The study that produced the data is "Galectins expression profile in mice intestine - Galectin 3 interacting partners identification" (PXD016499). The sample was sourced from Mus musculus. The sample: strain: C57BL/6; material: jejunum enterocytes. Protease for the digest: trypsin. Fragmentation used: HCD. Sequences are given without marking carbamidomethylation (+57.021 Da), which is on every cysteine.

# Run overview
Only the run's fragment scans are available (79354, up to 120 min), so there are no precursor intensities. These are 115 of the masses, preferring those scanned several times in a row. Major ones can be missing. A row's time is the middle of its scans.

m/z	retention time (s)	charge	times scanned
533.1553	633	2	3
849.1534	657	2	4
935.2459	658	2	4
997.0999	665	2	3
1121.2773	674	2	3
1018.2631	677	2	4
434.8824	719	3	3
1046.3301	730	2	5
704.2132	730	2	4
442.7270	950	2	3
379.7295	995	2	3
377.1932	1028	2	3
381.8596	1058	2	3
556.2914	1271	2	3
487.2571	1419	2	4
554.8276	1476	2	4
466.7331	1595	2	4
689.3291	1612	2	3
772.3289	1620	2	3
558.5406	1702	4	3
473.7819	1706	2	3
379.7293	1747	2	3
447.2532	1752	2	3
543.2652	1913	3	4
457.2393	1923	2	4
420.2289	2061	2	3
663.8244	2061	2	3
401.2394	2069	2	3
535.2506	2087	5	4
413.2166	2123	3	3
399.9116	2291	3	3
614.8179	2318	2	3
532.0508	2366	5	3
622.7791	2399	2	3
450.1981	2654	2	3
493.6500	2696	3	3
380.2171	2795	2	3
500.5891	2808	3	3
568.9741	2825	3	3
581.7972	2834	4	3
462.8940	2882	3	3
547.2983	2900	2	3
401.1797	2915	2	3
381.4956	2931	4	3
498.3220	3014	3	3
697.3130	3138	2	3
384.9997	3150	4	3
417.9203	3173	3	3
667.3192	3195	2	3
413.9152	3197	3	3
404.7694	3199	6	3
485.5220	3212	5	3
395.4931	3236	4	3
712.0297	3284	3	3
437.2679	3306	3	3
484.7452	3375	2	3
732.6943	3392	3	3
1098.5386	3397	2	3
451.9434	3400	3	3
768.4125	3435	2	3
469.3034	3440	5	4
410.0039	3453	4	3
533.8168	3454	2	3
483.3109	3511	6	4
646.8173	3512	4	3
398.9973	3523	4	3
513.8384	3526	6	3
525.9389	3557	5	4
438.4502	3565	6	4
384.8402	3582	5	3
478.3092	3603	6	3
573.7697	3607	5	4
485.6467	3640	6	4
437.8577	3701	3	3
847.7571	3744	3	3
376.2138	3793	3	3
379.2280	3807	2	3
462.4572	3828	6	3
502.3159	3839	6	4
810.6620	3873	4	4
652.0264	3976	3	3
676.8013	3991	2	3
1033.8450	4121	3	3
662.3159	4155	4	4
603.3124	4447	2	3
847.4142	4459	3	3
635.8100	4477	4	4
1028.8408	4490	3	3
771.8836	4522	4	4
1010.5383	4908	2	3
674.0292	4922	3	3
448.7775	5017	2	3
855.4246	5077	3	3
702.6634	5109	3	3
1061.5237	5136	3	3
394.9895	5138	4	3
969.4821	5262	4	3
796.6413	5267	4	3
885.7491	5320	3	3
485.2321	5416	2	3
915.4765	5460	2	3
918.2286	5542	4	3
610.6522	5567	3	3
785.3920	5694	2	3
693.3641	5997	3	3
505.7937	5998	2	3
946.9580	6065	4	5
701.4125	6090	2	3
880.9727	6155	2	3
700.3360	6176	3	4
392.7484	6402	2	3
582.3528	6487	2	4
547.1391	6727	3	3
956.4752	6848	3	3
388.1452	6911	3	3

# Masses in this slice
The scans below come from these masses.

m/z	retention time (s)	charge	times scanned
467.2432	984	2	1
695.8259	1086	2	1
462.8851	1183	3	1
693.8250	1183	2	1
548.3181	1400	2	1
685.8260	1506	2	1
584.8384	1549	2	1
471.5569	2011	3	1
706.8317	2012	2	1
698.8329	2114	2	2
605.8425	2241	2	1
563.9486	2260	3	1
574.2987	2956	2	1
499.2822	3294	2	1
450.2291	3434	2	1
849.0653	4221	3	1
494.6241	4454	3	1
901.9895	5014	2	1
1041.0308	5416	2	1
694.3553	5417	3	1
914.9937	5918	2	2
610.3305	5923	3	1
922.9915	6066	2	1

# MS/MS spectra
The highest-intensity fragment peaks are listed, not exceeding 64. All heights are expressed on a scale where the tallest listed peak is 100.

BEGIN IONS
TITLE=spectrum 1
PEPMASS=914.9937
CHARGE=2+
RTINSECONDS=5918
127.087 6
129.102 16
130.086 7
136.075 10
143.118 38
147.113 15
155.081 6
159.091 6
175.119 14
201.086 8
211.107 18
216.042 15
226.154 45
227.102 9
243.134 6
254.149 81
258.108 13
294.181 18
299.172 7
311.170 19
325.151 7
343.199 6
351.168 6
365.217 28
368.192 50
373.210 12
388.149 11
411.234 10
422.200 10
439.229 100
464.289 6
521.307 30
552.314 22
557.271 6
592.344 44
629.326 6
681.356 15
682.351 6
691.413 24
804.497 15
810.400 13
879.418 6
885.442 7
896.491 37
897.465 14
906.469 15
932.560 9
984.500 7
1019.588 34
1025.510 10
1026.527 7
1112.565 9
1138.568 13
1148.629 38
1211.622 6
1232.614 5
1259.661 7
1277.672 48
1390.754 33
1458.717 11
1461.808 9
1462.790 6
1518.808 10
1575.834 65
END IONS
Fragment matches:
| m/z | ion |
|---|---|
| 147.113 | y1 +K |
| 294.181 | y2 +F |
| 365.217 | y3 +A |
| 464.289 | y4 +V |
| 521.307 | y5 +G |
| 592.344 | y6 +A |
| 691.413 | y7 +V |
| 804.497 | y8 +L |
| 932.560 | y9 +Q |
| 1019.588 | y10 +S |
| 1148.629 | y11 +E |
| 1277.672 | y12 +E |
| 1390.754 | y13 +L |
| 1518.808 | y15 +GA |
| 1575.834 | y16 +G |
| 254.149 | b2 +[+26.0157]-VQ |
| 311.170 | b3 +G |
| 368.192 | b4 +G |
| 439.229 | b5 +A |
| 552.314 | b6 +L |
| 681.356 | b7 +E |
| 810.400 | b8 +E |
| 1138.568 | b11 +SQL |
| 129.102 | y1-H2O |
| 130.086 | y1-NH3 |
| 1259.661 | y12-H2O |
| 351.168 | b4-NH3 |
| 422.200 | b5-NH3 |
| 879.418 | b9-H2O |
| 226.154 | a2 |
| 411.234 | a5 |
| 243.134 | int(LE) |
| 299.172 | int(GGAL) |
Peptide call: [+26.0157]-VQGGALEESQLVAGVAFK 85%

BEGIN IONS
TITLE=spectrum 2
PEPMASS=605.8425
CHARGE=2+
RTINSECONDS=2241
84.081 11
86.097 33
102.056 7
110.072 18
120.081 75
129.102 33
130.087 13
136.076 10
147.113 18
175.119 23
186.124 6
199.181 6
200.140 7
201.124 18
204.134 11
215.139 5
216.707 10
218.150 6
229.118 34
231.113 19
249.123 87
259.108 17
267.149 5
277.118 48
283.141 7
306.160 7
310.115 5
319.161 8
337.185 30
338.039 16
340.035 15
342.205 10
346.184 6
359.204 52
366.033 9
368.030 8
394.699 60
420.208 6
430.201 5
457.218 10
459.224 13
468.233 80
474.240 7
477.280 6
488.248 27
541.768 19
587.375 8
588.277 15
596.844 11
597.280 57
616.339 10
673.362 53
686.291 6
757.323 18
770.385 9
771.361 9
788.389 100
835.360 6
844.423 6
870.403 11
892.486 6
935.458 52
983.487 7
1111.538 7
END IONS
Fragment matches:
| m/z | ion |
|---|---|
| 147.113 | y1 +K |
| 218.150 | y2 +A |
| 616.339 | y6 |
| 229.118 | b2 +[+42.0106]-VS |
| 342.205 | b3 +I |
| 892.486 | b8 |
| 129.102 | y1-H2O |
| 130.087 | y1-NH3 |
| 200.140 | y2-H2O |
| 201.124 | a2 |
| 596.844 | precursor-H2O²⁺ |
| 84.081 | imm(K-NH3) |
| 86.097 | imm(L/I) |
| 102.056 | imm(E) |
Peptide call: [+42.0106]-VSIRPAPETAK 40%

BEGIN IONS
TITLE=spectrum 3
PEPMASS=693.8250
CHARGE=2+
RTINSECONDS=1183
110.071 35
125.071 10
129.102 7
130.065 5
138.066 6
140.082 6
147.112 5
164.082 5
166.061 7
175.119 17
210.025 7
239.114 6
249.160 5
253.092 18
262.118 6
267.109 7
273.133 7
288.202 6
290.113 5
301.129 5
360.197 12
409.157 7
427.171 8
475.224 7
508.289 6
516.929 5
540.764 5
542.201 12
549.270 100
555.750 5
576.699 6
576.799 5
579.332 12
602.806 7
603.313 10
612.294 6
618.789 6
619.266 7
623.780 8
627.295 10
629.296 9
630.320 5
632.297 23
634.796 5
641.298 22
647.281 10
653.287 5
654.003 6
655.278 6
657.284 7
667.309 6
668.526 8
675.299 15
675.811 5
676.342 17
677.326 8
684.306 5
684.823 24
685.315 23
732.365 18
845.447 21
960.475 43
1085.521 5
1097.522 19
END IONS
Fragment matches:
| m/z | ion |
|---|---|
| 175.119 | y1 +R |
| 360.197 | y3 +NA |
| 475.224 | y4 +D |
| 603.313 | y5 +K |
| 732.365 | y6 +E |
| 845.447 | y7 +I |
| 960.475 | y8 +D |
| 1097.522 | y9 +H |
| 549.270 | y9²⁺ |
| 290.113 | b2 +SW[+15.9949] |
| 427.171 | b3 +H |
| 542.201 | b4 +D |
| 655.278 | b5 +I |
| 540.764 | y9-NH3²⁺ |
| 641.298 | y10-H2O²⁺ |
| 409.157 | b3-H2O |
| 262.118 | a2 |
| 684.823 | precursor-H2O²⁺ |
| 685.315 | precursor-NH3²⁺ |
| 253.092 | int(HD) |
| 110.071 | imm(H) |
Peptide call: SW[+15.9949]HDIEKDNAR 75%

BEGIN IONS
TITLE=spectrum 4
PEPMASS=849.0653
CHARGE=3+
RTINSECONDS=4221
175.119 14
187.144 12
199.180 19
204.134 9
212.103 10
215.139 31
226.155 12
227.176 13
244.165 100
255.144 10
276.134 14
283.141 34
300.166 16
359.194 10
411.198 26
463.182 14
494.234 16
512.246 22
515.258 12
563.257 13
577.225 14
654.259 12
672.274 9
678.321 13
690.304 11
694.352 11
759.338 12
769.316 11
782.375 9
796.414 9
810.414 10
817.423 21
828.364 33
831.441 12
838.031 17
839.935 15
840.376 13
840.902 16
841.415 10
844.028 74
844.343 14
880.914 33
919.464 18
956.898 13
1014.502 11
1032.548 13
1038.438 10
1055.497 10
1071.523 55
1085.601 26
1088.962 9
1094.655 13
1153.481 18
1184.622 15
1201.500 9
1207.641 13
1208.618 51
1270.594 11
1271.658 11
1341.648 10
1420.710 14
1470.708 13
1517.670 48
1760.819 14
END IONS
Fragment matches:
| m/z | ion |
|---|---|
| 244.165 | y2 +PK |
| 359.194 | y3 +D |
| 810.414 | y7 |
| 1014.502 | y9 +GF |
| 1071.523 | y10 +G |
| 1184.622 | y11 +I |
| 1760.819 | y16 |
| 880.914 | y16²⁺ |
| 283.141 | b3 +[+26.0157]-AGQ |
| 411.198 | b4 +Q |
| 512.246 | b5 +T |
| 672.274 | b6 +C |
| 226.155 | y2-H2O |
| 494.234 | b5-H2O |
| 654.259 | b6-H2O |
| 255.144 | a3 |
| 463.182 | int(PSYD) |
| 577.225 | int(PSYDN) |
Peptide call: [+26.0157]-AGQQTCIPSYDNIGGFSQHVDPK 85%

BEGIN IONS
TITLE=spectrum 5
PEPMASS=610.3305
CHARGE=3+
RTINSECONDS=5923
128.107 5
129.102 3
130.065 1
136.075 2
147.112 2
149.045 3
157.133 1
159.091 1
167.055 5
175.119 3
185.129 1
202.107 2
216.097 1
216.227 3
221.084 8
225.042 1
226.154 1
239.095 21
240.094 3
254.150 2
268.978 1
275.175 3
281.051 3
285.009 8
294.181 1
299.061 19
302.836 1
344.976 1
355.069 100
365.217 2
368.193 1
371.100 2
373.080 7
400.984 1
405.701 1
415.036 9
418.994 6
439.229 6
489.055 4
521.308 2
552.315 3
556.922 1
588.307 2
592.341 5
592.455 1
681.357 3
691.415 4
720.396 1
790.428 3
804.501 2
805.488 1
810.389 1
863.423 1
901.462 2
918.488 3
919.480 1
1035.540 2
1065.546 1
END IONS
Fragment matches:
| m/z | ion |
|---|---|
| 147.112 | y1 +K |
| 294.181 | y2 +F |
| 365.217 | y3 +A |
| 521.308 | y5 +GV |
| 592.341 | y6 +A |
| 691.415 | y7 +V |
| 804.501 | y8 +L |
| 254.150 | b2 +[+26.0157]-VQ |
| 368.193 | b4 +GG |
| 439.229 | b5 +A |
| 552.315 | b6 +L |
| 681.357 | b7 +E |
| 129.102 | y1-H2O |
| 226.154 | a2 |
Peptide call: [+26.0157]-VQGGALEESQLVAGVAFK 40%

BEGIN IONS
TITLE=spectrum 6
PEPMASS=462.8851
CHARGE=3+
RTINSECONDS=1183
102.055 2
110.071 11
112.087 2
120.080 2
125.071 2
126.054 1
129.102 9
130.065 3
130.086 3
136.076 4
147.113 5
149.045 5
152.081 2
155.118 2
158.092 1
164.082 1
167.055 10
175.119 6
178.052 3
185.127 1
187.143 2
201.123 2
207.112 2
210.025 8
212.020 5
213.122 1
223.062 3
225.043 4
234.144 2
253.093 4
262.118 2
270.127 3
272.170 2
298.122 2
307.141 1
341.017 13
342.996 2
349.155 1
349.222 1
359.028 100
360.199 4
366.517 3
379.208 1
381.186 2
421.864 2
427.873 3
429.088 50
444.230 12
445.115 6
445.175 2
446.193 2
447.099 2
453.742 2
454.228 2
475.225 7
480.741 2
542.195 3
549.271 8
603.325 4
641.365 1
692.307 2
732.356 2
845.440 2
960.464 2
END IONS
Fragment matches:
| m/z | ion |
|---|---|
| 175.119 | y1 +R |
| 360.199 | y3 +NA |
| 475.225 | y4 +D |
| 603.325 | y5 +K |
| 732.356 | y6 +E |
| 845.440 | y7 +I |
| 960.464 | y8 +D |
| 480.741 | y8²⁺ |
| 549.271 | y9²⁺ +H |
| 366.517 | y9³⁺ |
| 542.195 | b4 |
| 158.092 | y1-NH3 |
| 262.118 | a2 |
| 102.055 | imm(E) |
| 110.071 | imm(H) |
| 112.087 | imm(R-NH3) |
Peptide call: SW[+15.9949]HDIEKDNAR 75%

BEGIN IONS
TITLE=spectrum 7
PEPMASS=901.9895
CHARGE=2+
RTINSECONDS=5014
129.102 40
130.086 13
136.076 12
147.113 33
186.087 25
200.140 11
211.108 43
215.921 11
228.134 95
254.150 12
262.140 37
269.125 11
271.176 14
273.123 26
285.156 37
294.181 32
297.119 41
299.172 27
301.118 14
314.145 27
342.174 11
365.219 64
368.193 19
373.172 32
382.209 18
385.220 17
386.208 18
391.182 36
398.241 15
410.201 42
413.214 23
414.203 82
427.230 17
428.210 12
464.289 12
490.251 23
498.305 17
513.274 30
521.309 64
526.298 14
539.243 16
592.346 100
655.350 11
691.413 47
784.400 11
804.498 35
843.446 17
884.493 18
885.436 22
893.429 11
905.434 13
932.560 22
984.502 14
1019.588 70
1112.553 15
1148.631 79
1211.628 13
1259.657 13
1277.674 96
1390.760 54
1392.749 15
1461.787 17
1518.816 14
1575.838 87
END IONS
Against scan 1, this peptide measures about 26.01 Da lighter. The peaks in common include scan 1's y8, y9, y10, y11, y12, y13, y15 and y16. Moved by the same mass: scan 1's b2 to 228.134, b3 to 285.156, b5 to 413.214, b6 to 526.298, b11 to 1112.553.
Fragment matches:
| m/z | ion |
|---|---|
| 147.113 | y1 +K |
| 294.181 | y2 +F |
| 365.219 | y3 +A |
| 464.289 | y4 +V |
| 521.309 | y5 +G |
| 592.346 | y6 +A |
| 691.413 | y7 +V |
| 804.498 | y8 +L |
| 932.560 | y9 +Q |
| 1019.588 | y10 +S |
| 1148.631 | y11 +E |
| 1277.674 | y12 +E |
| 1390.760 | y13 +L |
| 1461.787 | y14 +A |
| 1518.816 | y15 +G |
| 1575.838 | y16 +G |
| 228.134 | b2 +VQ |
| 285.156 | b3 +G |
| 342.174 | b4 +G |
| 413.214 | b5 +A |
| 526.298 | b6 +L |
| 1112.553 | b11 |
| 1211.628 | b12 +V |
| 129.102 | y1-H2O |
| 130.086 | y1-NH3 |
| 1259.657 | y12-H2O |
| 843.446 | y17-H2O²⁺ |
| 211.108 | b2-NH3 |
| 200.140 | a2 |
| 385.220 | a5 |
| 498.305 | a6 |
| 186.087 | int(QG) |
| 299.172 | int(GGAL) |
| 314.145 | int(QGGA) |
Peptide call: VQGGALEESQLVAGVAFK 99%

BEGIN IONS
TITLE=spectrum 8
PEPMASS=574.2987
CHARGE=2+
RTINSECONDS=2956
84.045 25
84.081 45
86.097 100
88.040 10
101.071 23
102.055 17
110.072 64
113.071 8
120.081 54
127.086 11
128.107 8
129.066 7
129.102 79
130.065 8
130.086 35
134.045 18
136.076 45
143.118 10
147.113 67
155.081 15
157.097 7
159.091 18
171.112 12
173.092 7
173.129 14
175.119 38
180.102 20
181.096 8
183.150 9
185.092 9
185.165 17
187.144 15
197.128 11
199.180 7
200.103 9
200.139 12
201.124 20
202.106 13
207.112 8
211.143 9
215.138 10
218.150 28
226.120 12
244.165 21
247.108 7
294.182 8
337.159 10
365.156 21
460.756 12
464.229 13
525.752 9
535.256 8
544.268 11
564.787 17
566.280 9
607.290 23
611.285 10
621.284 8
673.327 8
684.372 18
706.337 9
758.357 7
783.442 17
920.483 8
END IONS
Fragment matches:
| m/z | ion |
|---|---|
| 147.113 | y1 +K |
| 218.150 | y2 +A |
| 684.372 | y6 |
| 783.442 | y7 +V |
| 920.483 | y8 +H |
| 460.756 | y8²⁺ |
| 365.156 | b3 +[+26.0157]-NSH |
| 464.229 | b4 +V |
| 611.285 | b5 +F |
| 758.357 | b6 +F |
| 129.102 | y1-H2O |
| 130.086 | y1-NH3 |
| 200.139 | y2-H2O |
| 201.124 | y2-NH3 |
| 113.071 | a1 |
| 200.103 | a2 |
| 337.159 | a3 |
| 84.081 | imm(K-NH3) |
| 110.072 | imm(H) |
| 120.081 | imm(F) |
Peptide call: [+26.0157]-NSHVFFATAK 80%

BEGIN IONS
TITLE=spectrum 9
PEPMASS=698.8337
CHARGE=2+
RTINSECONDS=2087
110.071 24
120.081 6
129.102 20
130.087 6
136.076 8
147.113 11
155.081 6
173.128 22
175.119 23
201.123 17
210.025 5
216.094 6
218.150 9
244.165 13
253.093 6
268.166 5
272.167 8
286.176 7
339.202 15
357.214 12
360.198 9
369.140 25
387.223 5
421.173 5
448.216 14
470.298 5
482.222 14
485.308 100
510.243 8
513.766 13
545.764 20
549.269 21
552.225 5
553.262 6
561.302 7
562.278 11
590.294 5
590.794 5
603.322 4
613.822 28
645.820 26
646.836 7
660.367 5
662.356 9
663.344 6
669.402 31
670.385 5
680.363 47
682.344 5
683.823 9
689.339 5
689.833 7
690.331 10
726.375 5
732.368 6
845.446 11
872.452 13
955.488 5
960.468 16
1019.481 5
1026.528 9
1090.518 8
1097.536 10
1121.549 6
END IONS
Fragment matches:
| m/z | ion |
|---|---|
| 175.119 | y1 +R |
| 360.198 | y3 +NA |
| 603.322 | y5 +KD |
| 732.368 | y6 +E |
| 845.446 | y7 +I |
| 960.468 | y8 +D |
| 1097.536 | y9 +H |
| 549.269 | y9²⁺ |
| 552.225 | b4 |
| 689.833 | precursor-H2O²⁺ |
| 110.071 | imm(H) |
| 690.331 | precursor-H2O²⁺ iso1 |
Peptide call: [+26.0157]-SWHDIEKDNAR 80%

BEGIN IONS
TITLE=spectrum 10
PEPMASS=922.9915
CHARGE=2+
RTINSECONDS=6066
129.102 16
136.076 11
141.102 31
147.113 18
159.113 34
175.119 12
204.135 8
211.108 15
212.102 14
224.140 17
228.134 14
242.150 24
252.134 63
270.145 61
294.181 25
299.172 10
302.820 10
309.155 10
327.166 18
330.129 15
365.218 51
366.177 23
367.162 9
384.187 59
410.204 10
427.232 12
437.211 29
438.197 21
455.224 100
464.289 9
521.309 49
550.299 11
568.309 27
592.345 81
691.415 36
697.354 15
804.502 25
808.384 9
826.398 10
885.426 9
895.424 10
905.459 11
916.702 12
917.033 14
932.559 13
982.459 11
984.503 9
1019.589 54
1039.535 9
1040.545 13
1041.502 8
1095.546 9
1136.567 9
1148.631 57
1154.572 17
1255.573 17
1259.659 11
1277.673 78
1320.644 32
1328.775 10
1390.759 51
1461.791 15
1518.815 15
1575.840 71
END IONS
Fragment matches: no assignments
Peptide call: unidentified

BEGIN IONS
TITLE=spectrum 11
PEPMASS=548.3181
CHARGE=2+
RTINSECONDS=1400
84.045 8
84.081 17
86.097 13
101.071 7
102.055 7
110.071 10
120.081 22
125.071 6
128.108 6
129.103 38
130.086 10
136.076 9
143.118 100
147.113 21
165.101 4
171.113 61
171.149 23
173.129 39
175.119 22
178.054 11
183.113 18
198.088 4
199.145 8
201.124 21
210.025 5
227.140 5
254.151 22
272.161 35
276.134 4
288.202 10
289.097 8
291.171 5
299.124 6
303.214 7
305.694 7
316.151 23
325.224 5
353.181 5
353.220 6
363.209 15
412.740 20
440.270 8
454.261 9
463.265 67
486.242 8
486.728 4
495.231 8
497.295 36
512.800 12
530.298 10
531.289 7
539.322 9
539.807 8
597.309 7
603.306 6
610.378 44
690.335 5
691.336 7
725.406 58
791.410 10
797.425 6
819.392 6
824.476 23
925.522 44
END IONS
Fragment matches:
| m/z | ion |
|---|---|
| 147.113 | y1 +K |
| 303.214 | y2 +R |
| 440.270 | y3 +H |
| 497.295 | y4 +G |
| 610.378 | y5 +L |
| 305.694 | y5²⁺ |
| 725.406 | y6 +D |
| 363.209 | y6²⁺ |
| 824.476 | y7 +V |
| 412.740 | y7²⁺ |
| 925.522 | y8 +T |
| 463.265 | y8²⁺ |
| 512.800 | y9²⁺ +V |
| 171.113 | b2 +AV |
| 272.161 | b3 +T |
| 129.103 | y1-H2O |
| 130.086 | y1-NH3 |
| 454.261 | y8-H2O²⁺ |
| 254.151 | b3-H2O |
| 353.220 | b4-H2O |
| 143.118 | a2 |
| 539.807 | precursor-NH3²⁺ |
| 173.129 | int(VT-CO) |
| 183.113 | int(VT-H2O) |
| 201.124 | int(VT) |
| 316.151 | int(TVD) |
| 84.081 | imm(K-NH3) |
| 86.097 | imm(L/I) |
| 110.071 | imm(H) |
Peptide call: AVTVDLGHRK 99%

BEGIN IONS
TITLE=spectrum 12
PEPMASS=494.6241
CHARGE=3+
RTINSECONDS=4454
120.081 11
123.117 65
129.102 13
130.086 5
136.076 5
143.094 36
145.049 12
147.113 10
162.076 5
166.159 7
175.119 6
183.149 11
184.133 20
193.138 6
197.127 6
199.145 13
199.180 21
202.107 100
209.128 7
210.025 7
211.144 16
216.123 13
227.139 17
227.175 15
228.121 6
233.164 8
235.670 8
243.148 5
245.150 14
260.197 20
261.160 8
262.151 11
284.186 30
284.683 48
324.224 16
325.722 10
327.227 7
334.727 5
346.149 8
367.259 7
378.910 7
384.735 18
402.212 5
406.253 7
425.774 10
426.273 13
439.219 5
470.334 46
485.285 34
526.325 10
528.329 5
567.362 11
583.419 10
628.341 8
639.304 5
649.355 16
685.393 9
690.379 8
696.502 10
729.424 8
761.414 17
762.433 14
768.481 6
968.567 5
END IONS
Fragment matches:
| m/z | ion |
|---|---|
| 147.113 | y1 +K |
| 260.197 | y2 +L |
| 470.334 | y4 +PI |
| 235.670 | y4²⁺ |
| 583.419 | y5 +L |
| 696.502 | y6 +L |
| 129.102 | y1-H2O |
| 130.086 | y1-NH3 |
| 639.304 | b6-H2O |
Peptide call: ELKDNGELLPILK 90%

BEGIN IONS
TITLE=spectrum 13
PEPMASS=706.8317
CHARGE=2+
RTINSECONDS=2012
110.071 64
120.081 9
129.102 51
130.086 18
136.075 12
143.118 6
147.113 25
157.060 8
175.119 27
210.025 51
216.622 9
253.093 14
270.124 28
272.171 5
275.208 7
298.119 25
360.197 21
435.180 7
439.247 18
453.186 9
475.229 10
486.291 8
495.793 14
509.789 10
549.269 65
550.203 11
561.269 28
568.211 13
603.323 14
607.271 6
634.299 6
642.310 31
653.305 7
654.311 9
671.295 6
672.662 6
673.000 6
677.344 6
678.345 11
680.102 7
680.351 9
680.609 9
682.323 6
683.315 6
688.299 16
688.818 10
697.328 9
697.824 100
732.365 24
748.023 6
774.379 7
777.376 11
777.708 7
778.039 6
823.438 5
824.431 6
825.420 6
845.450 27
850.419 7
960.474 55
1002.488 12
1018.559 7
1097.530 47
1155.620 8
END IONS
Fragment matches:
| m/z | ion |
|---|---|
| 175.119 | y1 +R |
| 360.197 | y3 +NA |
| 475.229 | y4 +D |
| 603.323 | y5 +K |
| 732.365 | y6 +E |
| 845.450 | y7 +I |
| 960.474 | y8 +D |
| 1097.530 | y9 +H |
| 549.269 | y9²⁺ |
| 642.310 | y10²⁺ +W |
| 453.186 | b3 +[+42.0106]-SWH |
| 568.211 | b4 +D |
| 298.119 | b2-H2O |
| 435.180 | b3-H2O |
| 550.203 | b4-H2O |
| 697.824 | precursor-H2O²⁺ |
| 253.093 | int(HD) |
| 110.071 | imm(H) |
Peptide call: [+42.0106]-SWHDIEKDNAR 85%

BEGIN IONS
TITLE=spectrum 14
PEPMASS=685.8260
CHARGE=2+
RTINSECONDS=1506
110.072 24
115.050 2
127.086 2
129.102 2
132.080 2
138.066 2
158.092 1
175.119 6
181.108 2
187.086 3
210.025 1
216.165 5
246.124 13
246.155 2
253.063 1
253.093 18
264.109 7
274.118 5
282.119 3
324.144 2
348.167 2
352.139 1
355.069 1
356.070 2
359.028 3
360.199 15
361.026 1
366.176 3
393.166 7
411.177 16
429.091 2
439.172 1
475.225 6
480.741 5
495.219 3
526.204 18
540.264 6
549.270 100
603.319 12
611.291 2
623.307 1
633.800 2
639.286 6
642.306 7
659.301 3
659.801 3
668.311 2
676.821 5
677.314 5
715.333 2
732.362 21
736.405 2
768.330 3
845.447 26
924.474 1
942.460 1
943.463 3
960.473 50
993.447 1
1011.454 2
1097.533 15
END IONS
Compared with scan 13, the neutral mass is about 42.01 Da lighter. Shared peaks include scan 13's y4, y5, y6, y7, y8, y9, y9²⁺ and y10²⁺. Shifted by that mass: that scan's b3 to 411.177, b4 to 526.204.
Fragment matches:
| m/z | ion |
|---|---|
| 175.119 | y1 +R |
| 246.155 | y2 +A |
| 360.199 | y3 +N |
| 475.225 | y4 +D |
| 603.319 | y5 +K |
| 732.362 | y6 +E |
| 845.447 | y7 +I |
| 960.473 | y8 +D |
| 480.741 | y8²⁺ |
| 1097.533 | y9 +H |
| 549.270 | y9²⁺ |
| 642.306 | y10²⁺ +W |
| 274.118 | b2 +SW |
| 411.177 | b3 +H |
| 526.204 | b4 +D |
| 639.286 | b5 +I |
| 768.330 | b6 +E |
| 1011.454 | b8 +KD |
| 158.092 | y1-NH3 |
| 715.333 | y6-NH3 |
| 942.460 | y8-H2O |
| 540.264 | y9-H2O²⁺ |
| 633.800 | y10-NH3²⁺ |
| 393.166 | b3-H2O |
| 993.447 | b8-H2O |
| 246.124 | a2 |
| 611.291 | a5 |
| 676.821 | precursor-H2O²⁺ |
| 677.314 | precursor-NH3²⁺ |
| 253.093 | int(HD) |
| 324.144 | int(WH) |
| 366.176 | int(HDI) |
| 439.172 | int(WHD) |
| 495.219 | int(HDIE) |
| 110.072 | imm(H) |
Peptide call: SWHDIEKDNAR 99%

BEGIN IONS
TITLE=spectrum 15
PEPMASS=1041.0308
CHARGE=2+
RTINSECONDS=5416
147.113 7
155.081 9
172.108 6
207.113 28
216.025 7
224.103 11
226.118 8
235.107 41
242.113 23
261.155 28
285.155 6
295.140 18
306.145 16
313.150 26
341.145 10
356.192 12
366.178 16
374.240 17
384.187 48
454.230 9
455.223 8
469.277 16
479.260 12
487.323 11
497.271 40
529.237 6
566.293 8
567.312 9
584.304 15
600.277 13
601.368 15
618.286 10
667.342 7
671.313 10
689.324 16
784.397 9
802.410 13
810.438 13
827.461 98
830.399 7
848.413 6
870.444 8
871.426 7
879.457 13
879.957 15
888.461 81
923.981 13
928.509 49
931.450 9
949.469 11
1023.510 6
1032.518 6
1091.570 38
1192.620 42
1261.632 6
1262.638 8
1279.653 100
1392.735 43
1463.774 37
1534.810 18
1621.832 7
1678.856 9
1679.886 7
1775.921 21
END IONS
Fragment matches:
| m/z | ion |
|---|---|
| 147.113 | y1 +K |
| 261.155 | y2 +N |
| 374.240 | y3 +L |
| 487.323 | y4 +L |
| 601.368 | y5 +N |
| 827.461 | y7 +PE |
| 928.509 | y8 +T |
| 1091.570 | y9 +Y |
| 1192.620 | y10 +T |
| 1279.653 | y11 +S |
| 1392.735 | y12 +L |
| 1463.774 | y13 +A |
| 1534.810 | y14 +A |
| 1621.832 | y15 +S |
| 1678.856 | y16 +G |
| 1775.921 | y17 +P |
| 888.461 | y17²⁺ |
| 923.981 | y18²⁺ +A |
| 235.107 | b2 +SF |
| 306.145 | b3 +A |
| 618.286 | b7 |
| 689.324 | b8 +A |
| 802.410 | b9 +L |
| 810.438 | y7-NH3 |
| 1261.632 | y11-H2O |
| 879.457 | y17-H2O²⁺ |
| 529.237 | b6-H2O |
| 600.277 | b7-H2O |
| 671.313 | b8-H2O |
| 784.397 | b9-H2O |
| 871.426 | b10-H2O |
| 207.113 | a2 |
| 1032.518 | precursor-NH3²⁺ |
| 155.081 | int(PG) |
| 224.103 | int(PGS-H2O) |
| 226.118 | int(APG) |
| 242.113 | int(PGS) |
| 313.150 | int(APGS) |
| 341.145 | int(PEN) |
| 384.187 | int(PGSAA) |
| 454.230 | int(PENL) |
| 497.271 | int(PGSAAL) |
| 567.312 | int(PENLL) |
| 879.957 | y17-H2O²⁺ iso1 |
| 1262.638 | y11-H2O iso1 |
Peptide call: SFAPGSAALSTYTPENLLNK 99%

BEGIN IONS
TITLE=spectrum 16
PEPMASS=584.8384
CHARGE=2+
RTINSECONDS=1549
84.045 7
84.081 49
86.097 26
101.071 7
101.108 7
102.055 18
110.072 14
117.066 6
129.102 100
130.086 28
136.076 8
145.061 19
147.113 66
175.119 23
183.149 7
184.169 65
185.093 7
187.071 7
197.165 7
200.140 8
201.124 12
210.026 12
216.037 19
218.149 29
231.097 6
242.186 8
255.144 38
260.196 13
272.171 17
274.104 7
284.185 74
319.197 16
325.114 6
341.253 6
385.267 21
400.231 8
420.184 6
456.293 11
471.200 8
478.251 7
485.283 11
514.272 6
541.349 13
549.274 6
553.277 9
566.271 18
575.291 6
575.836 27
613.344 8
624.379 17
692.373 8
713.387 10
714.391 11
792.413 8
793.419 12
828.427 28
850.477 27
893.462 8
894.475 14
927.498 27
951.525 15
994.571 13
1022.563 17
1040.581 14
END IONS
Fragment matches:
| m/z | ion |
|---|---|
| 147.113 | y1 +K |
| 218.149 | y2 +A |
| 319.197 | y3 +T |
| 713.387 | y7 |
| 456.293 | b4 |
| 624.379 | b6 +PA |
| 850.477 | b8 +PE |
| 951.525 | b9 +T |
| 1022.563 | b10 +A |
| 129.102 | y1-H2O |
| 130.086 | y1-NH3 |
| 200.140 | y2-H2O |
| 201.124 | y2-NH3 |
| 994.571 | a10 |
| 575.836 | precursor-H2O²⁺ |
| 84.045 | imm(E-H2O) |
| 84.081 | imm(K-NH3) |
| 86.097 | imm(L/I) |
| 101.108 | imm(K) |
| 102.055 | imm(E) |
Peptide call: VSIRPAPETAK 99%

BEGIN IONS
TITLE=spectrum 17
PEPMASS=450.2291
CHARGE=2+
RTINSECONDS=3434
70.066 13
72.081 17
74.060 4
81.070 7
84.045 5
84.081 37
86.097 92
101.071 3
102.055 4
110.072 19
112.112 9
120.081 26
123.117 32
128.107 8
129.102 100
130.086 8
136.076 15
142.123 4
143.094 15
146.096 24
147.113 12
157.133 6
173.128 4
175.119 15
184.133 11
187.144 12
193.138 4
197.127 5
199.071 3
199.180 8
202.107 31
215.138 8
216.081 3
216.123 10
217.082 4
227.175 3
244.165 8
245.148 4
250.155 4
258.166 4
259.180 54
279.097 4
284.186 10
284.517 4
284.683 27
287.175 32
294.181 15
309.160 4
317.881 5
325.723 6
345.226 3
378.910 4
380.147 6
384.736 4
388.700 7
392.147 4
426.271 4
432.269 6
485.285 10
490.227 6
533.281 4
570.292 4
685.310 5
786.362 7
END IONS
Fragment matches:
| m/z | ion |
|---|---|
| 147.113 | y1 +K |
| 294.181 | y2 +F |
| 570.292 | y4 +FE |
| 685.310 | y5 +D |
| 786.362 | y6 +T |
| 215.138 | b2 +IT |
| 129.102 | y1-H2O |
| 130.086 | y1-NH3 |
| 197.127 | b2-H2O |
| 187.144 | a2 |
| 392.147 | int(DFE) |
| 74.060 | imm(T) |
| 84.045 | imm(E-H2O) |
| 84.081 | imm(K-NH3) |
| 86.097 | imm(L/I) |
| 102.055 | imm(E) |
| 120.081 | imm(F) |
Peptide call: ITDFEFK 98%

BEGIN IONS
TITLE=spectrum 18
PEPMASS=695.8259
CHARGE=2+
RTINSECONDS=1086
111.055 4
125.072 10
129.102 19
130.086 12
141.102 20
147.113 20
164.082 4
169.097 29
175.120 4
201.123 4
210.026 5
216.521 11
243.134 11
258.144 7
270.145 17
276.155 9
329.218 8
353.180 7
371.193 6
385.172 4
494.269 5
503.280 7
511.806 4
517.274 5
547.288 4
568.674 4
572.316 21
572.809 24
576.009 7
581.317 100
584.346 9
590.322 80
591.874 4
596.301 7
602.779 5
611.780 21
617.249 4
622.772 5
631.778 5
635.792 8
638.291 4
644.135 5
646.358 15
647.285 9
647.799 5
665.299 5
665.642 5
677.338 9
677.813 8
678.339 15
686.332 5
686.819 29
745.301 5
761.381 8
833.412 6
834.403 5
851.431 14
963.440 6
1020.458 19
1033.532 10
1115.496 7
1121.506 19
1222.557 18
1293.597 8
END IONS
Fragment matches:
| m/z | ion |
|---|---|
| 147.113 | y1 +K |
| 276.155 | y2 +E |
| 547.288 | y4 +RD |
| 646.358 | y5 +V |
| 761.381 | y6 +D |
| 963.440 | y8 +SD |
| 1020.458 | y9 +G |
| 1121.506 | y10 +T |
| 1222.557 | y11 +T |
| 611.780 | y11²⁺ |
| 1293.597 | y12 +A |
| 169.097 | b2 +PA |
| 270.145 | b3 +T |
| 371.193 | b4 +T |
| 745.301 | b8 |
| 1115.496 | b11 +VRD |
| 622.772 | b12²⁺ +E |
| 129.102 | y1-H2O |
| 130.086 | y1-NH3 |
| 258.144 | y2-H2O |
| 602.779 | y11-H2O²⁺ |
| 638.291 | y12-H2O²⁺ |
| 353.180 | b4-H2O |
| 141.102 | a2 |
| 686.819 | precursor-H2O²⁺ |
Peptide call: PATTGSDDVRDEK 99%

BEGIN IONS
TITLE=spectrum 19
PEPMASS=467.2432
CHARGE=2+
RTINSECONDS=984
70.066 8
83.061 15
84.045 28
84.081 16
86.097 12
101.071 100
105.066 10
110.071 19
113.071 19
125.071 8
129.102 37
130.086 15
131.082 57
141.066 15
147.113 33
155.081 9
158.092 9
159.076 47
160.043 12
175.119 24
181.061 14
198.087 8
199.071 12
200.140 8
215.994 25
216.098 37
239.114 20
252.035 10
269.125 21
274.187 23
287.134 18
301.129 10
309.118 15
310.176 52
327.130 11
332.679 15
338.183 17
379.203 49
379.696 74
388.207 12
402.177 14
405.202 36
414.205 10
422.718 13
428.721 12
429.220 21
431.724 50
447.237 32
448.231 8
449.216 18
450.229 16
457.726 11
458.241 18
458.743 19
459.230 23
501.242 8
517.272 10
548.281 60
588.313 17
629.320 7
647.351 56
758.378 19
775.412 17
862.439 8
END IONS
Fragment matches:
| m/z | ion |
|---|---|
| 147.113 | y1 +K |
| 310.176 | y2 +Y |
| 447.237 | y3 +H |
| 548.281 | y4 +T |
| 647.351 | y5 +V |
| 775.412 | y6 +Q |
| 388.207 | y6²⁺ |
| 862.439 | y7 +S |
| 431.724 | y7²⁺ |
| 159.076 | b2 +AS |
| 287.134 | b3 +Q |
| 129.102 | y1-H2O |
| 130.086 | y1-NH3 |
| 758.378 | y6-NH3 |
| 379.203 | y6-H2O²⁺ |
| 379.696 | y6-NH3²⁺ |
| 422.718 | y7-H2O²⁺ |
| 141.066 | b2-H2O |
| 269.125 | b3-H2O |
| 131.082 | a2 |
| 458.241 | precursor-H2O²⁺ |
| 198.087 | int(SQ-H2O) |
| 216.098 | int(SQ) |
| 239.114 | int(TH) |
| 301.129 | int(HY) |
| 338.183 | int(VTH) |
| 402.177 | int(THY) |
| 501.242 | int(VTHY) |
| 84.045 | imm(Q-NH3) |
| 84.081 | imm(K-NH3) |
| 101.071 | imm(Q) |
| 110.071 | imm(H) |
| 458.743 | precursor-H2O²⁺ iso1 |
Peptide call: ASQVTHYK 99%

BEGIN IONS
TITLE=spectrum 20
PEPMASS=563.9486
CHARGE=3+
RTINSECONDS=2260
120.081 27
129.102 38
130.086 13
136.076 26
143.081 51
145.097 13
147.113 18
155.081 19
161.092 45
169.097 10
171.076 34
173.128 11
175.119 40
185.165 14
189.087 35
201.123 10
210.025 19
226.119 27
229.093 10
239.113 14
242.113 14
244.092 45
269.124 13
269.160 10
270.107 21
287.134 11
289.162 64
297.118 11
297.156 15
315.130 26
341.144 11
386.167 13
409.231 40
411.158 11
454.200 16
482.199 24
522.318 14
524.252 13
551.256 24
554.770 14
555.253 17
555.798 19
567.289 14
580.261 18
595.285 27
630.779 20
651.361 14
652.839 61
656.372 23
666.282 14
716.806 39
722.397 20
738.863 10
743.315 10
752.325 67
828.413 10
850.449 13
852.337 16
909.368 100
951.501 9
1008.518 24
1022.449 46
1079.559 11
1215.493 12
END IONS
Fragment matches:
| m/z | ion |
|---|---|
| 175.119 | y1 +R |
| 409.231 | y3 +PH |
| 522.318 | y4 +L |
| 651.361 | y5 +E |
| 722.397 | y6 +A |
| 850.449 | y7 +Q |
| 951.501 | y8 +T |
| 1008.518 | y9 +G |
| 1079.559 | y10 +A |
| 652.839 | y13²⁺ +PGA |
| 244.092 | b3 +GDA |
| 315.130 | b4 +A |
| 386.167 | b5 +A |
| 567.289 | y11-NH3²⁺ |
| 297.118 | b4-H2O |
| 1022.449 | b13-NH3 |
| 287.134 | a4 |
| 226.119 | int(APG) |
| 297.156 | int(AAPG) |
Peptide call: GDAAAPGAAGTQAELPHR 99%

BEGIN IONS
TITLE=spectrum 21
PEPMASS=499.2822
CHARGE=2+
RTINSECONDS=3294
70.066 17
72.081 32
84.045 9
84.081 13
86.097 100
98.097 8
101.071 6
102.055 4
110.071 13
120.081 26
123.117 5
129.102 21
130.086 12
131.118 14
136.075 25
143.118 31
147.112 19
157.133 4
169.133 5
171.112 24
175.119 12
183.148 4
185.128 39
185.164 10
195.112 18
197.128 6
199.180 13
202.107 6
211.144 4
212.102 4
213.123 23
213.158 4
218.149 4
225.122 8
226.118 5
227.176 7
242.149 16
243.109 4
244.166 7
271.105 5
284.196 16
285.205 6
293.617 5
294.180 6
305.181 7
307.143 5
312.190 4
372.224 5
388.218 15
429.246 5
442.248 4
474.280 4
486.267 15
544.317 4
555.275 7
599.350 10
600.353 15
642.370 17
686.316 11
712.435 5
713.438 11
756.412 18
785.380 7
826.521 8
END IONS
Fragment matches:
| m/z | ion |
|---|---|
| 175.119 | y1 +R |
| 474.280 | y3 +LW |
| 642.370 | y5 +PA |
| 756.412 | y6 +N |
| 242.149 | b2 +IQ |
| 225.122 | b2-NH3 |
| 70.066 | imm(P) |
| 84.045 | imm(Q-NH3) |
| 86.097 | imm(L/I) |
| 101.071 | imm(Q) |
Peptide call: IQNPALWR 99%

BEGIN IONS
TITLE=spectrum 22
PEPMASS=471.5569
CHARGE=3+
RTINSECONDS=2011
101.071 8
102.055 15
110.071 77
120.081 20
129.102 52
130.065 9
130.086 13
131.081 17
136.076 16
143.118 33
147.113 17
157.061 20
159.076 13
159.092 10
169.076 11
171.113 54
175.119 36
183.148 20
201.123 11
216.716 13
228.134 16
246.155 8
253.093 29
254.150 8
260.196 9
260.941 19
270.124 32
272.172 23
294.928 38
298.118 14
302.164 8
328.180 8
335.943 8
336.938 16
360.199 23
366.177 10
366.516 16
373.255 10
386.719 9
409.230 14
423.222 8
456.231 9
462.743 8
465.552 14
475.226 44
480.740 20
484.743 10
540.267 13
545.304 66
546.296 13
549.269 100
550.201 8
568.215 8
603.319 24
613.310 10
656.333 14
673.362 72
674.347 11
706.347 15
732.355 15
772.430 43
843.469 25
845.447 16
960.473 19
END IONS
The same neutral mass as scan 13, at another charge and at about the same time. The peaks in common include that scan's b4, y1, y3, y4, y5, y7, y8 and y9²⁺.
Fragment matches:
| m/z | ion |
|---|---|
| 175.119 | y1 +R |
| 246.155 | y2 +A |
| 360.199 | y3 +N |
| 475.226 | y4 +D |
| 603.319 | y5 +K |
| 302.164 | y5²⁺ |
| 845.447 | y7 +IE |
| 960.473 | y8 +D |
| 480.740 | y8²⁺ |
| 549.269 | y9²⁺ +H |
| 366.516 | y9³⁺ |
| 568.215 | b4 |
| 540.267 | y9-H2O²⁺ |
| 298.118 | b2-H2O |
| 550.201 | b4-H2O |
| 102.055 | a1 |
| 465.552 | precursor-H2O³⁺ |
| 366.177 | int(HDI) |
| 110.071 | imm(H) |
| 159.092 | imm(W) |
Peptide call: [+42.0106]-SWHDIEKDNAR 85%

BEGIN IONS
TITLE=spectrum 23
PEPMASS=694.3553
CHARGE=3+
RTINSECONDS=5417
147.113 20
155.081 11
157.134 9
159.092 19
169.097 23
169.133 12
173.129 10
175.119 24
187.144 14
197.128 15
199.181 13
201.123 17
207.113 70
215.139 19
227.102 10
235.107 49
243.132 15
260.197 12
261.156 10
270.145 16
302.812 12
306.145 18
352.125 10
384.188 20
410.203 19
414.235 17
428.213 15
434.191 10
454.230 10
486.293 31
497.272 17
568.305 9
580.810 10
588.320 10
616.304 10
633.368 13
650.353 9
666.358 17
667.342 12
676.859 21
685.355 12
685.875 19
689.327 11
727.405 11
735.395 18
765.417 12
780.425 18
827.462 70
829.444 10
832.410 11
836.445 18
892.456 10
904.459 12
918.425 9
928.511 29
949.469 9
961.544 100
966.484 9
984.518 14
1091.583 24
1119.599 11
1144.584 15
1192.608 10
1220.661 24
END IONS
The same neutral mass as scan 15, in a different charge state and at about the same time. The peaks in common include that scan's b3, b8, y1, y2, y7, y8, y9 and y10.
Fragment matches:
| m/z | ion |
|---|---|
| 147.113 | y1 +K |
| 261.156 | y2 +N |
| 827.462 | y7 |
| 414.235 | y7²⁺ |
| 928.511 | y8 +T |
| 1091.583 | y9 +Y |
| 1192.608 | y10 +T |
| 235.107 | b2 +SF |
| 306.145 | b3 +A |
| 689.327 | b8 |
| 207.113 | a2 |
| 384.188 | int(PGSAA) |
| 454.230 | int(PENL) |
| 497.272 | int(PGSAAL) |
Peptide call: SFAPGSAALSTYTPENLLNK 90%

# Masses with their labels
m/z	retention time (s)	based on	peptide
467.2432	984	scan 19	ASQVTHYK
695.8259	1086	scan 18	PATTGSDDVRDEK
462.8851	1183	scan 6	SW[+15.9949]HDIEKDNAR (uncertain)
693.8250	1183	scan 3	SW[+15.9949]HDIEKDNAR (uncertain)
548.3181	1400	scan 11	AVTVDLGHRK
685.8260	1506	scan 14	SWHDIEKDNAR
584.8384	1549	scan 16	VSIRPAPETAK
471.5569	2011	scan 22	[+42.0106]-SWHDIEKDNAR
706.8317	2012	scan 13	[+42.0106]-SWHDIEKDNAR
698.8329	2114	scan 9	[+26.0157]-SWHDIEKDNAR (uncertain)
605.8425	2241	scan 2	[+42.0106]-VSIRPAPETAK (only a guess)
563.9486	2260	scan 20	GDAAAPGAAGTQAELPHR
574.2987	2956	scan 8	[+26.0157]-NSHVFFATAK (uncertain)
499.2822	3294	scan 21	IQNPALWR
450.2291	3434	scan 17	ITDFEFK
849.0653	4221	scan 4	[+26.0157]-AGQQTCIPSYDNIGGFSQHVDPK
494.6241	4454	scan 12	ELKDNGELLPILK
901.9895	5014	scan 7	VQGGALEESQLVAGVAFK
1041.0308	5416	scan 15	SFAPGSAALSTYTPENLLNK
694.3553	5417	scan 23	SFAPGSAALSTYTPENLLNK
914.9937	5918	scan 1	[+26.0157]-VQGGALEESQLVAGVAFK
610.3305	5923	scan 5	[+26.0157]-VQGGALEESQLVAGVAFK (only a guess)
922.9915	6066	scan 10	unknown